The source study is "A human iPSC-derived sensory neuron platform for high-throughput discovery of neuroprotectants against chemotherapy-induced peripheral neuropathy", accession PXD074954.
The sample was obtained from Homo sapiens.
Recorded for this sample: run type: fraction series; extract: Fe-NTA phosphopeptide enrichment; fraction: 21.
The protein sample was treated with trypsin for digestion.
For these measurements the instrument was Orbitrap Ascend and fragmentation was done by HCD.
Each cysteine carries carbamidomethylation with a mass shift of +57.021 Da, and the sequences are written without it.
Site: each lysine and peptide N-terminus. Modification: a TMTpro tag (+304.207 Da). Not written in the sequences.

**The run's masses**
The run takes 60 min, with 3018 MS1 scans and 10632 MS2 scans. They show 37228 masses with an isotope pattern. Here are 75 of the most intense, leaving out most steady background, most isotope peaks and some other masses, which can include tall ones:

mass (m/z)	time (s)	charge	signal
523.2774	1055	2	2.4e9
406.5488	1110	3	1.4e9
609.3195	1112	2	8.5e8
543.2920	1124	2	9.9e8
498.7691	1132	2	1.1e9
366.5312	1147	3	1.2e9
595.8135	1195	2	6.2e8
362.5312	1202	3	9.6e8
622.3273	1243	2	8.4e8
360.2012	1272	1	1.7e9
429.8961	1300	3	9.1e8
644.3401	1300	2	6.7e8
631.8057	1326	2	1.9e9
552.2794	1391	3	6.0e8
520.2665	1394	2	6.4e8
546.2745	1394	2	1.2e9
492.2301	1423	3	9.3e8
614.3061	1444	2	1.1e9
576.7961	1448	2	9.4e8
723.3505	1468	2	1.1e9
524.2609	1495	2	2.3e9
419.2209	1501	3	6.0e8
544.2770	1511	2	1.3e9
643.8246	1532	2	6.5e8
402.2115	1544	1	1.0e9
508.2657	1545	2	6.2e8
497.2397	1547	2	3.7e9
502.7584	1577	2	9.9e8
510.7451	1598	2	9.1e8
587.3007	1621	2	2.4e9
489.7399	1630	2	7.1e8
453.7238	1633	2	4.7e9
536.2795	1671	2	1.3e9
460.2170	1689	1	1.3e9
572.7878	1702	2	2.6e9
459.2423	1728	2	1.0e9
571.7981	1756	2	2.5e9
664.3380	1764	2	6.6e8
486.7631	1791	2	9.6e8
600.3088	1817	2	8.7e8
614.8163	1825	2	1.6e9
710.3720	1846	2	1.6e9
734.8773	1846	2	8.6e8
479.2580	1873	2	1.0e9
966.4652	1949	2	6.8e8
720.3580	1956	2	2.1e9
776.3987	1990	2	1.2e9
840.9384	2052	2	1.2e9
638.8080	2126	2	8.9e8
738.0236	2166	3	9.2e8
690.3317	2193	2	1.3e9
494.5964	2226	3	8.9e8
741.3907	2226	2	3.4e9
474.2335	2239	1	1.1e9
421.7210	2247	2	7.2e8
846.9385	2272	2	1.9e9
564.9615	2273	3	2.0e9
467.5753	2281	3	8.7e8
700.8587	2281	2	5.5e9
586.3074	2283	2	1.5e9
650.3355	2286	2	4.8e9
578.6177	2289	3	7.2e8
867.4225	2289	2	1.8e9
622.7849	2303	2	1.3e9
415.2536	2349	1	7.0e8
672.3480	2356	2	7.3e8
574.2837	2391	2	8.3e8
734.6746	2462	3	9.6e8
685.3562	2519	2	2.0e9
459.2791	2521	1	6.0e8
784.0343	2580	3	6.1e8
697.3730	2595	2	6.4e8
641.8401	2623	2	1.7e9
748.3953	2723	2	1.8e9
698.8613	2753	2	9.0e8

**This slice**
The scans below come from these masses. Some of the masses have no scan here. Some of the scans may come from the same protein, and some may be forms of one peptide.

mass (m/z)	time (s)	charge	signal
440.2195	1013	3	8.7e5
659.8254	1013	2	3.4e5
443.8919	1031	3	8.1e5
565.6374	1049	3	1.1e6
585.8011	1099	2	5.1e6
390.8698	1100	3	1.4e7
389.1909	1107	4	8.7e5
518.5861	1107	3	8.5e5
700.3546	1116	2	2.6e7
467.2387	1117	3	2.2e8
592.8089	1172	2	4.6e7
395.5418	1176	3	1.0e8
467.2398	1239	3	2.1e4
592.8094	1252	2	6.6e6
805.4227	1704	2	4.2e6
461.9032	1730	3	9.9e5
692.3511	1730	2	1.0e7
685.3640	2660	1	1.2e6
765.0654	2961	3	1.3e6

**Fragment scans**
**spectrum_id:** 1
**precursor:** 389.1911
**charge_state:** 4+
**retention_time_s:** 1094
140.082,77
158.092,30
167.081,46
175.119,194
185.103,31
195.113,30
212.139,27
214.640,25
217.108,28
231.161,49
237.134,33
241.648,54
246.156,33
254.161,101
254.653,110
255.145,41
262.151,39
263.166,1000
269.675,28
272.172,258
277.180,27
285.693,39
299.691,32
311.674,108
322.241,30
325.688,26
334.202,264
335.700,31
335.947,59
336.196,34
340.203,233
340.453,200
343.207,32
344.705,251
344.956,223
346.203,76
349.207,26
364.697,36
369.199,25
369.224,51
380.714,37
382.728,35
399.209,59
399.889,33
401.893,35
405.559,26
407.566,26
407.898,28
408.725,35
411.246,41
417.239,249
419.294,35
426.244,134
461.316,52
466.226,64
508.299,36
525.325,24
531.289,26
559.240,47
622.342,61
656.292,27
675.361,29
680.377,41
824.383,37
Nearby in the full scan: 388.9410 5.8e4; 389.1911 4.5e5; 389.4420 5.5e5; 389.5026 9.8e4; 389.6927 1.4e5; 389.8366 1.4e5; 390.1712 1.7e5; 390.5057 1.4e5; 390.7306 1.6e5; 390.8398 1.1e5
Best match: RHS[+79.9663]PS[+79.9663]PRPR
How sure: high, 99%
Other candidates: -
From: Serine/arginine repetitive matrix protein 1 (SRRM1, Q8IYB3)
Fragment matches: y1-17 at 158.092; y1 at 175.119; y3^2 at 214.640; b1^2 at 231.161; y2-18 at 254.161; y4-17^2 at 254.653; y2-17 at 255.145; y4^2 at 263.166; y2 at 272.172; b2^2 at 299.691; b3-98^2 at 334.202; y6-98^2 at 346.203; precursor-98^4 at 364.697; b4-98^2 at 382.728; y3-17 at 411.246; b1 at 461.316; b5-98^2 at 466.226; y4-17 at 508.299; y4 at 525.325

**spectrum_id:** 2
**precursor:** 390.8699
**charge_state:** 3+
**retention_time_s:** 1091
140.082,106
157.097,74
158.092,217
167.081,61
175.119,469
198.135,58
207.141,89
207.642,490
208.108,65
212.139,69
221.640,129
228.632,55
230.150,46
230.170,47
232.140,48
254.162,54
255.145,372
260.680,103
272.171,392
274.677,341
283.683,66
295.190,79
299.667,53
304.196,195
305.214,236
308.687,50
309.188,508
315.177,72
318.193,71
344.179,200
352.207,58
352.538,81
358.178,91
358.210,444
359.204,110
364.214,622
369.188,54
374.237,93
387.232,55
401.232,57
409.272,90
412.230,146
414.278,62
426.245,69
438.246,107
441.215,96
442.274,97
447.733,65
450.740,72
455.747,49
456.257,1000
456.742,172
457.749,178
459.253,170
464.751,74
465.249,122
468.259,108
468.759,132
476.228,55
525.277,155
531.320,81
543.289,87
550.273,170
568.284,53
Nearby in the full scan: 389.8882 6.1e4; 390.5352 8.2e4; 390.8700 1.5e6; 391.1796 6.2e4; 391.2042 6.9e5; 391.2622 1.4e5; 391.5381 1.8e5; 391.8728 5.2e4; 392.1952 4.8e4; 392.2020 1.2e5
Best match: SRS[+79.9663]PSPR
How sure: high, 99%
Other candidates: -
From: Serine/arginine repetitive matrix protein 1 (SRRM1, Q8IYB3) (or a close relative)
Fragment matches: y1-17 at 158.092; y1 at 175.119; y4^2 at 228.632; y2-18 at 254.162; y2-17 at 255.145; y2 at 272.171; b2^2 at 274.677; whole tag at 305.214; b3-98^2 at 309.188; b3^2 at 358.178; precursor-98^3 at 358.210; y3 at 359.204; b5-98^2 at 401.232; y4-18 at 438.246; b5-18^2 at 441.215; y4 at 456.257; y5-98 at 525.277; b2-17 at 531.320

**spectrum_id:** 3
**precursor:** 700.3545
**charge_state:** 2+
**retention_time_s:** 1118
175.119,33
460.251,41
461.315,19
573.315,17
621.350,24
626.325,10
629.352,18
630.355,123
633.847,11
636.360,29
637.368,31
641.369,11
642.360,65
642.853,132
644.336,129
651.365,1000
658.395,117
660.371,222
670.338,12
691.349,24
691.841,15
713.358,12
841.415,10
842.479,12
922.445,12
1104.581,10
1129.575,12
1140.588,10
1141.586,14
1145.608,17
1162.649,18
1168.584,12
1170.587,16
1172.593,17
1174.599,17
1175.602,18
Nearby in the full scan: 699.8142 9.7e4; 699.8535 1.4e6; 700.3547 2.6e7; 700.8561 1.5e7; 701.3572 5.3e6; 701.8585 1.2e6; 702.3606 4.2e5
Best match: RQS[+79.9663]PSPSTR
How sure: high, 98%
Other candidates: -
From: Serine/arginine repetitive matrix protein 1 (SRRM1, Q8IYB3)
Fragment matches: y1 at 175.119; y4 at 460.251; b1 at 461.315; y6-18 at 626.325; y6 at 644.336; precursor-98^2 at 651.365; b3-98 at 658.395; precursor-18^2 at 691.349; precursor-17^2 at 691.841; y7-98 at 713.358; y8-98 at 841.415; b5-98 at 842.479; b5-18 at 922.445

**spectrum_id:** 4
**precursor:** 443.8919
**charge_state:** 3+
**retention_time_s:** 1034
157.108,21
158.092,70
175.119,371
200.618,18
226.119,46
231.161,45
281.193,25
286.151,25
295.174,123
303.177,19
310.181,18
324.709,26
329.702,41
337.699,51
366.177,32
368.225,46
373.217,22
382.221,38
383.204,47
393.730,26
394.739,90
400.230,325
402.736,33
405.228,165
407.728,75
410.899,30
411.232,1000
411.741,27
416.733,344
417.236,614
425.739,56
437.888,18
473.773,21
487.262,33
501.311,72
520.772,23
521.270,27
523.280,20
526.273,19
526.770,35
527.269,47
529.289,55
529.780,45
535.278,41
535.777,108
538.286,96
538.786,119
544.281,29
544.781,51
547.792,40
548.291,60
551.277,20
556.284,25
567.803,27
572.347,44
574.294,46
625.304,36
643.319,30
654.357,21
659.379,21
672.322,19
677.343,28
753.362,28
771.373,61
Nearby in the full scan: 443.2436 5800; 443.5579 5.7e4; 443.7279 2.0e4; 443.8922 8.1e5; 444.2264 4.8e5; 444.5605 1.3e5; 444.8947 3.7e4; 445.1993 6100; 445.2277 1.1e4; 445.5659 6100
Best match: RGAS[+79.9663]SSPQR
How sure: high, 98%
Other candidates: -
From: Serine/arginine repetitive matrix protein 1 (SRRM1, Q8IYB3)
Fragment matches: y1-18 at 157.108; y1-17 at 158.092; y1 at 175.119; y3^2 at 200.618; internal-PQ at 226.119; b1^2 at 231.161; y2-17 at 286.151; y2 at 303.177; b4-98^2 at 329.702; b5-98^2 at 373.217; y3-18 at 382.221; y3-17 at 383.204; y3 at 400.230; precursor-98^3 at 411.232; b6-98^2 at 416.733; precursor-18^3 at 437.888; y4 at 487.262; b2-17 at 501.311; b8-98^2 at 529.289; y5-18 at 556.284; b3-17 at 572.347; y5 at 574.294; y6-98 at 643.319; y8-98 at 771.373

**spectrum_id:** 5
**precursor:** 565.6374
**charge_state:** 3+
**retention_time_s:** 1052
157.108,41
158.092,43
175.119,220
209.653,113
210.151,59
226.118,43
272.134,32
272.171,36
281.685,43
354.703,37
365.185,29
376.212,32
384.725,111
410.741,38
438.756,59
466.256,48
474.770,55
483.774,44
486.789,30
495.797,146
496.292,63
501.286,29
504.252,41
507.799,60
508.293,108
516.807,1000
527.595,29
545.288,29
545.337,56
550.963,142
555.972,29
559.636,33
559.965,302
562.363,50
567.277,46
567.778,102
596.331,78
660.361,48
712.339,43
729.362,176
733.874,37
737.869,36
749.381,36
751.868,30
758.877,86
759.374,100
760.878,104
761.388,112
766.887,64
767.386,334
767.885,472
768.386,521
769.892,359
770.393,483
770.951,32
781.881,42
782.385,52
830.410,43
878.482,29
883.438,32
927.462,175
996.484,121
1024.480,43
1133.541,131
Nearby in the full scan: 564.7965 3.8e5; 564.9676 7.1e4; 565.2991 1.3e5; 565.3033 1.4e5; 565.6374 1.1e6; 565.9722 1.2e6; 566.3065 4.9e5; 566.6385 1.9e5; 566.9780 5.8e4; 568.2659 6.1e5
Best match: TRHS[-18.0106]PTPQQSNR
How sure: fairly high, 90%
Other candidates: -
From: Serine/arginine repetitive matrix protein 1 (SRRM1, Q8IYB3)
Fragment matches: y1-18 at 157.108; y1-17 at 158.092; y1 at 175.119; y2-17 at 272.134; b2^2 at 281.685; y6^2 at 365.185; b4-17^2 at 376.212; b4^2 at 384.725; b6-18^2 at 474.770; b6^2 at 483.774; y4 at 504.252; b2-17 at 545.337; precursor-18^3 at 559.636; precursor-17^3 at 559.965; b2 at 562.363; y10^2 at 567.277; b8^2 at 596.331; b9^2 at 660.361; y6-17 at 712.339; y6 at 729.362; y7 at 830.410; y8 at 927.462; y9 at 996.484; y10 at 1133.541

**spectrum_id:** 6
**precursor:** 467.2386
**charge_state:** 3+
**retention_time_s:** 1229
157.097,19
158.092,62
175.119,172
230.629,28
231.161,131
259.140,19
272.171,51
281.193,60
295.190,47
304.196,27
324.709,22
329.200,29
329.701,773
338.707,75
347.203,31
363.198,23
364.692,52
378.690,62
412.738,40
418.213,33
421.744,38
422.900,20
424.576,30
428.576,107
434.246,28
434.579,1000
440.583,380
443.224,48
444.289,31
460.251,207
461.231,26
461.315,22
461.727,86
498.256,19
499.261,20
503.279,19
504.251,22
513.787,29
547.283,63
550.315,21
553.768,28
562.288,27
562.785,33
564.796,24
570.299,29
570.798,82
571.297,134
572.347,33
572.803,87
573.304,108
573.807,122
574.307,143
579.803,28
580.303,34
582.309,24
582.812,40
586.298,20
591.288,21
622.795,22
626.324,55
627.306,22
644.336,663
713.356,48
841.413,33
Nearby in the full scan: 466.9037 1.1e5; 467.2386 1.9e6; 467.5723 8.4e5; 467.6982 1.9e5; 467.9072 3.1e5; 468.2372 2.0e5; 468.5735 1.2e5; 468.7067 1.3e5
Same neutral mass as scan 3, at another charge, but 2 min later. Recurring here: scan 3's b1, y1, y4 and y6.
Best match: RQS[+79.9663]PSPSTR
How sure: high, 99%
Other candidates: -
From: Serine/arginine repetitive matrix protein 1 (SRRM1, Q8IYB3)
Fragment matches: y1-17 at 158.092; y1 at 175.119; y4^2 at 230.629; b1^2 at 231.161; y2-17 at 259.140; b2^2 at 295.190; b3-98^2 at 329.701; y3 at 363.198; b3^2 at 378.690; b4-18^2 at 418.213; b5-98^2 at 421.744; precursor-98^3 at 434.579; y4-17 at 443.224; y4 at 460.251; precursor-18^3 at 461.231; b1 at 461.315; b5-18^2 at 461.727; b7-98^2 at 513.787; y5 at 547.283; b7-18^2 at 553.768; b2-17 at 572.347; y6-18 at 626.324; y6-17 at 627.306; y6 at 644.336; y7-98 at 713.356; y8-98 at 841.413

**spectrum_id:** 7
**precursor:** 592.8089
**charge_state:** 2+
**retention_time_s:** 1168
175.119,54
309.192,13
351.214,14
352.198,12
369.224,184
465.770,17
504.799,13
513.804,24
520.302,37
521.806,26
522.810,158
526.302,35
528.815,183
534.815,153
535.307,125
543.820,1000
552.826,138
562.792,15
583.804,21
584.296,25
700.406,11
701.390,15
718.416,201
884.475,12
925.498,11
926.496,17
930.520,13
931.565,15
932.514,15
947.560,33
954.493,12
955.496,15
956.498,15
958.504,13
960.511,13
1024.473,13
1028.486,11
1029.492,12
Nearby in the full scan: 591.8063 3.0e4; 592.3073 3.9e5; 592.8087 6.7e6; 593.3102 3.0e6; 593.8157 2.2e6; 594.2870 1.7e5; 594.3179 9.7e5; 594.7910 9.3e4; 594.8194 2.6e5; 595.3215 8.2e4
Best match: RTSS[+79.9663]PPR
How sure: medium, 80%
Other candidates: anything else (very low, 20%)
From: Serine/arginine repetitive matrix protein 1 (SRRM1, Q8IYB3), if the peptide is right
Fragment matches: y1 at 175.119; y3-18 at 351.214; y3-17 at 352.198; y3 at 369.224; precursor-98^2 at 543.820; precursor-18^2 at 583.804; precursor-17^2 at 584.296; b4-98 at 718.416

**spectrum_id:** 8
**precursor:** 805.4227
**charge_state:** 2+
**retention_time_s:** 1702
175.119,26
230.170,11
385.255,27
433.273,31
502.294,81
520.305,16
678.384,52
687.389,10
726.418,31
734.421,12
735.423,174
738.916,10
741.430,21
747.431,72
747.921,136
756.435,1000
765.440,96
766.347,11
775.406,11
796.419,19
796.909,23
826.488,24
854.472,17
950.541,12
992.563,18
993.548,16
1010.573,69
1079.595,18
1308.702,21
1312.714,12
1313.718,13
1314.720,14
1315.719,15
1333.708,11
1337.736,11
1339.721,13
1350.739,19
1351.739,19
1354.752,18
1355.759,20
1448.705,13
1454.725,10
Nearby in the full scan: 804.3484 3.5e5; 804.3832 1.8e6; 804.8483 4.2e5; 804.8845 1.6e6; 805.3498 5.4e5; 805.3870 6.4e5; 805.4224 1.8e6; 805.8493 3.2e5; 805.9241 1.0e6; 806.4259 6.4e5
Best match: QS[+79.9663]PSPSTRPIR
How sure: fairly high, 95%
Other candidates: -
From: Serine/arginine repetitive matrix protein 1 (SRRM1, Q8IYB3)
Fragment matches: y1 at 175.119; y3 at 385.255; b1 at 433.273; b2-98 at 502.294; precursor-98^2 at 756.435; b4-18 at 766.347; precursor-18^2 at 796.419; precursor-17^2 at 796.909; y7 at 826.488; y9-18 at 992.563; y9-17 at 993.548; y9 at 1010.573; y10-98 at 1079.595; b10-98 at 1337.736

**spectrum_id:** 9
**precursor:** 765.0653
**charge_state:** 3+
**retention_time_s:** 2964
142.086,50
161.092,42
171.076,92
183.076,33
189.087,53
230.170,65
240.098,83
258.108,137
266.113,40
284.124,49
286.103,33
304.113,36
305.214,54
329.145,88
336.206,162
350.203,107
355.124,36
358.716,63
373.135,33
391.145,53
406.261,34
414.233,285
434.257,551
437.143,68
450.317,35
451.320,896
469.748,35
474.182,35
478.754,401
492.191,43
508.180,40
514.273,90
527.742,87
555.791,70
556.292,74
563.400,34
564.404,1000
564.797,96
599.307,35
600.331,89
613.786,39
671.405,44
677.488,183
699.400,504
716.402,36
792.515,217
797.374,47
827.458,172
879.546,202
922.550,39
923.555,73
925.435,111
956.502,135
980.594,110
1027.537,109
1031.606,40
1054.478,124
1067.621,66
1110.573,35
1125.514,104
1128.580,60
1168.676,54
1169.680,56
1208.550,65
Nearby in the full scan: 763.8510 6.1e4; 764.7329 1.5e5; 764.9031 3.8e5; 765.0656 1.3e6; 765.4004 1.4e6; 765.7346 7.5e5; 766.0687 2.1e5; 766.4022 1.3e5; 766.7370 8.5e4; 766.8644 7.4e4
Best match: EPS[+79.9663]VQEATSTSDILK
How sure: high, 99%
Other candidates: -
From: Serine/arginine repetitive matrix protein 1 (SRRM1, Q8IYB3)
Fragment matches: internal-TS-28 at 161.092; internal-TS-18 at 171.076; internal-TS at 189.087; internal-QE-18 at 240.098; internal-QE at 258.108; internal-TSD-18 at 286.103; internal-TSD at 304.113; whole tag at 305.214; internal-QEA at 329.145; internal-STSD at 391.145; a1 at 406.261; b1 at 434.257; y1 at 451.320; y2 at 564.404; b3-98 at 600.331; y3 at 677.488; b4-98 at 699.400; y4 at 792.515; b4 at 797.374; b5-98 at 827.458; y5 at 879.546; b5 at 925.435; b6-98 at 956.502; y6 at 980.594; b7-98 at 1027.537; b6 at 1054.478; y7 at 1067.621; b7 at 1125.514; b8-98 at 1128.580; y8 at 1168.676; y8 M+1 at 1169.680; b8-18 at 1208.550

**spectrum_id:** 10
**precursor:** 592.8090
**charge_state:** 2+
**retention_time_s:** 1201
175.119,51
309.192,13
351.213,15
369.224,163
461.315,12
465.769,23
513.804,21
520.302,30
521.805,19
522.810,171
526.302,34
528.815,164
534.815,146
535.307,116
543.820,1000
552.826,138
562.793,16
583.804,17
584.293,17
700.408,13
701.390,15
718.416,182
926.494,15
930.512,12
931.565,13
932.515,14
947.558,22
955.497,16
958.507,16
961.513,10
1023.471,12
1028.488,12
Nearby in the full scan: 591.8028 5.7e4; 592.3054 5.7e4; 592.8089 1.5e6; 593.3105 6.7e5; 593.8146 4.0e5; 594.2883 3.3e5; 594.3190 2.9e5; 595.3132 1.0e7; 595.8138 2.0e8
Best match: RTSS[+79.9663]PPR
How sure: fairly high, 85%
Other candidates: RTS[+79.9663]SPPR (very low, 5%)
The peaks do not settle the modification site.
From: Serine/arginine repetitive matrix protein 1 (SRRM1, Q8IYB3)
Fragment matches (top candidate): y1 at 175.119; y3-18 at 351.213; y3 at 369.224; b1 at 461.315; precursor-98^2 at 543.820; precursor-18^2 at 583.804; precursor-17^2 at 584.293; b4-98 at 718.416

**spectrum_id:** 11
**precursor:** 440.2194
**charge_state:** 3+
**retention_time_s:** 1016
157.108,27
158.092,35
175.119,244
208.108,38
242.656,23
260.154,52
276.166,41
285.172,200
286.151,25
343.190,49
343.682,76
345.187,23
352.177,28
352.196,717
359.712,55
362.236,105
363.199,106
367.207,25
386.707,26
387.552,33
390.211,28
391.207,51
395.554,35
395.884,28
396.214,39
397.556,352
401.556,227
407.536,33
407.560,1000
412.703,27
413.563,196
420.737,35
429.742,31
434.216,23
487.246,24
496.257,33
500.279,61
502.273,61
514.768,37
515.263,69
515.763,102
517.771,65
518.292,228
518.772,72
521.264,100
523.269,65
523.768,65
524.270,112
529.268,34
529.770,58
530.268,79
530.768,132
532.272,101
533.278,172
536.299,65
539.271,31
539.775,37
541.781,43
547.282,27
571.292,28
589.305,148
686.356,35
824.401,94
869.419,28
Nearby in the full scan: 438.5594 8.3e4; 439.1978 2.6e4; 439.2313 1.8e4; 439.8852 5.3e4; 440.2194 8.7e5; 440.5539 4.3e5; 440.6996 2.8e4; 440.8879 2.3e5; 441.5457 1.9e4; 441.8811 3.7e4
Best match: GSS[+79.9663]PSRSTR
How sure: fairly high, 95%
Other candidates: -
From: Serine/arginine repetitive matrix protein 1 (SRRM1, Q8IYB3)
Fragment matches: y1-18 at 157.108; y1-17 at 158.092; y1 at 175.119; y4^2 at 260.154; y2 at 276.166; y6-18^2 at 343.190; y6-17^2 at 343.682; y3-18 at 345.187; y6^2 at 352.196; b1 at 362.236; y3 at 363.199; y7-98^2 at 386.707; precursor-98^3 at 407.560; b6-98^2 at 429.742; precursor-18^3 at 434.216; y4-17 at 502.273; b3-98 at 518.292; y5-17 at 589.305; y6-17 at 686.356

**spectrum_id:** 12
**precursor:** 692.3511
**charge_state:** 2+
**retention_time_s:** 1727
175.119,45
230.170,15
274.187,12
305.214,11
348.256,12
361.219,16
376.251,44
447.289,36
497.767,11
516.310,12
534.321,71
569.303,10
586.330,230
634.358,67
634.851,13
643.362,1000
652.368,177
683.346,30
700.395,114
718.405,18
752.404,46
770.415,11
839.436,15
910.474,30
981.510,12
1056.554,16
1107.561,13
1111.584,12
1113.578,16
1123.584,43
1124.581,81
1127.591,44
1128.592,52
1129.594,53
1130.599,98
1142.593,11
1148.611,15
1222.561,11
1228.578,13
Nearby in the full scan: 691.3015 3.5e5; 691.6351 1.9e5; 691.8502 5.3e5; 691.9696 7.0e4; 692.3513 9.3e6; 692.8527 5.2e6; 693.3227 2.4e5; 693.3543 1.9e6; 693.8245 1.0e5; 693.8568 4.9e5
Best match: AASPS[+79.9663]PQSVR
How sure: fairly high, 85%
Other candidates: AAS[+79.9663]PSPQSVR (very low, 10%)
The peaks do not settle the modification site.
From: Serine/arginine repetitive matrix protein 1 (SRRM1, Q8IYB3)
Fragment matches (top candidate): y1 at 175.119; y2 at 274.187; whole tag at 305.214; a1 at 348.256; y3 at 361.219; b1 at 376.251; b2 at 447.289; b3-18 at 516.310; b3 at 534.321; y5-17 at 569.303; y5 at 586.330; precursor-98^2 at 643.362; precursor-18^2 at 683.346; b5-98 at 700.395; y7-98 at 752.404; y8-98 at 839.436; y9-98 at 910.474

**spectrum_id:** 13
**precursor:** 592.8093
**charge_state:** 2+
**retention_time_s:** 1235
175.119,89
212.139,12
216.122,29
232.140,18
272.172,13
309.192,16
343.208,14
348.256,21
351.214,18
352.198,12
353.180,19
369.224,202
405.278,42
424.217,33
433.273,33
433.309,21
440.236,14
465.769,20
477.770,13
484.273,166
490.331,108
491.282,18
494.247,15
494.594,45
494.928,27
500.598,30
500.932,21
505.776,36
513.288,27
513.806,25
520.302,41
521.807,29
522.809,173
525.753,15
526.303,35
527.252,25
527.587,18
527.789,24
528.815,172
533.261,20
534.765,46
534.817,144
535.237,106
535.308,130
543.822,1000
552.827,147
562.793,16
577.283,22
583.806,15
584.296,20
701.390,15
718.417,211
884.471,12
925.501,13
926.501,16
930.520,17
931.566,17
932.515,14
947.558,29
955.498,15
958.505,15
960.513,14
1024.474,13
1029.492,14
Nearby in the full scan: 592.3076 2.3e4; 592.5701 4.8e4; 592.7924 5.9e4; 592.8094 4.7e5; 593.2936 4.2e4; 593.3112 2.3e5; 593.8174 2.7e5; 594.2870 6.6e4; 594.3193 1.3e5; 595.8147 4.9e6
Best match: RTSS[+79.9663]PPR
How sure: medium, 80%
Other candidates: anything else (very low, 20%)
From: Serine/arginine repetitive matrix protein 1 (SRRM1, Q8IYB3), if the peptide is right
Fragment matches: y1 at 175.119; y2 at 272.172; y3-18 at 351.214; y3-17 at 352.198; y3 at 369.224; precursor-98^2 at 543.822; precursor-18^2 at 583.806; precursor-17^2 at 584.296; b4-98 at 718.417

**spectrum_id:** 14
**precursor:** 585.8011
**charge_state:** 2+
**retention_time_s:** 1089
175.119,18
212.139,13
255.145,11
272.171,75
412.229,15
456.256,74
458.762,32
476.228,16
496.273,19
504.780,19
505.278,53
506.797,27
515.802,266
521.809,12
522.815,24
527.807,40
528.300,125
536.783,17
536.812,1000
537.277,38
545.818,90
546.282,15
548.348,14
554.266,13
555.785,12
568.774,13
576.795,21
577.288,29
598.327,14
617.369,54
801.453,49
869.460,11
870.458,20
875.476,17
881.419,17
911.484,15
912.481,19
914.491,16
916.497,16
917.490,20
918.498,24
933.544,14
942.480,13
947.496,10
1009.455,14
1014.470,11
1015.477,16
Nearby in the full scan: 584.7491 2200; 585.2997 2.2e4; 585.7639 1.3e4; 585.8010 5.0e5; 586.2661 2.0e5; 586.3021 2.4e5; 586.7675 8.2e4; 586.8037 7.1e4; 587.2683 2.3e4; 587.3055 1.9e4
Same neutral mass as scan 2, at another charge and at about the same time. The peaks in common include scan 2's y1, y2 and y4.
Best match: SRS[+79.9663]PSPR
How sure: high, 98%
Other candidates: -
From: Serine/arginine repetitive matrix protein 1 (SRRM1, Q8IYB3) (or a close relative)
Fragment matches: y1 at 175.119; y2-17 at 255.145; y2 at 272.171; y4 at 456.256; precursor-98^2 at 536.812; b2 at 548.348; precursor-18^2 at 576.795; precursor-17^2 at 577.288; b3-98 at 617.369; b5-98 at 801.453; b5-18 at 881.419

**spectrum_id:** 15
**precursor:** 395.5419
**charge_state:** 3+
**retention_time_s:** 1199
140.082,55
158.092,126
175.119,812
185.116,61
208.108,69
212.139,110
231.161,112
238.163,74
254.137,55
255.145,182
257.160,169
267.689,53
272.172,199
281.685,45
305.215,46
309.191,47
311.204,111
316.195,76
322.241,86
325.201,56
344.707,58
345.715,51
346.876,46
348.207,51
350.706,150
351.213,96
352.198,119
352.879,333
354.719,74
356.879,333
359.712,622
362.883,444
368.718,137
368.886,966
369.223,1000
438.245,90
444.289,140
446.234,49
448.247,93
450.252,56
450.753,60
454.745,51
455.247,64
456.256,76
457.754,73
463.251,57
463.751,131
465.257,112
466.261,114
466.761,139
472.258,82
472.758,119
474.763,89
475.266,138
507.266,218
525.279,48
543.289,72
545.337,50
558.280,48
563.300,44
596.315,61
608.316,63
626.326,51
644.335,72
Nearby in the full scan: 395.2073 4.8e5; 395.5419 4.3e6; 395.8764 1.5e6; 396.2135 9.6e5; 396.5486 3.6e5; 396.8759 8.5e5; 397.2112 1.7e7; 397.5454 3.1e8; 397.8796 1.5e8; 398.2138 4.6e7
Best match: RTSS[+79.9663]PPR
How sure: medium, 65%
Other candidates: RTS[+79.9663]SPPR (very low, 30%)
The peaks do not settle the modification site.
From: Serine/arginine repetitive matrix protein 1 (SRRM1, Q8IYB3)
Fragment matches (top candidate): y1-17 at 158.092; y1 at 175.119; y3^2 at 185.116; b1^2 at 231.161; y2-17 at 255.145; y2 at 272.172; b2^2 at 281.685; whole tag at 305.215; b3-18^2 at 316.195; b3^2 at 325.201; y3-18 at 351.213; y3-17 at 352.198; b4-98^2 at 359.712; precursor-98^3 at 362.883; y3 at 369.223; y4-98 at 438.245; y5-98 at 525.279; b2-17 at 545.337; y6-98 at 626.326

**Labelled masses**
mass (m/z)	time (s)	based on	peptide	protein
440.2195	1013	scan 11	GSS[+79.9663]PSRSTR	SRRM1
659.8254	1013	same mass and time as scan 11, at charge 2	GSS[+79.9663]PSRSTR	SRRM1
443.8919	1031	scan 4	RGAS[+79.9663]SSPQR	SRRM1
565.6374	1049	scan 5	TRHS[-18.0106]PTPQQSNR	SRRM1
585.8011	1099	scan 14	SRS[+79.9663]PSPR	SRRM1 (or a close relative)
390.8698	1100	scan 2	SRS[+79.9663]PSPR	SRRM1 (or a close relative)
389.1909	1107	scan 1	RHS[+79.9663]PS[+79.9663]PRPR	SRRM1
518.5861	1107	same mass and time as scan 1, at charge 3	RHS[+79.9663]PS[+79.9663]PRPR	SRRM1
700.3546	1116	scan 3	RQS[+79.9663]PSPSTR	SRRM1
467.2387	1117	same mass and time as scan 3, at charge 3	RQS[+79.9663]PSPSTR	SRRM1
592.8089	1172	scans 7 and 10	RTSS[+79.9663]PPR (site uncertain)	SRRM1
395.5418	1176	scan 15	RTSS[+79.9663]PPR (site uncertain)	SRRM1
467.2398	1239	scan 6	RQS[+79.9663]PSPSTR	SRRM1
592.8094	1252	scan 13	RTSS[+79.9663]PPR (uncertain)	SRRM1, if the peptide is right
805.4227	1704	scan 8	QS[+79.9663]PSPSTRPIR	SRRM1
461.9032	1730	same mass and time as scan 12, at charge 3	AASPS[+79.9663]PQSVR (site uncertain)	SRRM1
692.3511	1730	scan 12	AASPS[+79.9663]PQSVR (site uncertain)	SRRM1
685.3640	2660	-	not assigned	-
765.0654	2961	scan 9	EPS[+79.9663]VQEATSTSDILK	SRRM1

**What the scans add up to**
- Scans 1, 2, 3, 4, 5, 6, 8, 9, 10, 11, 12, 14 and 15: 10 peptides of Serine/arginine repetitive matrix protein 1 (SRRM1, Q8IYB3). These scans cover residues 177-183, 232-246, 377-383, 411-422, 663-671, 681-689, 702-722 and 736-745 of its 904 residues. 1 of the peptides could also come from a close relative. Scans 7 and 13 may belong here too.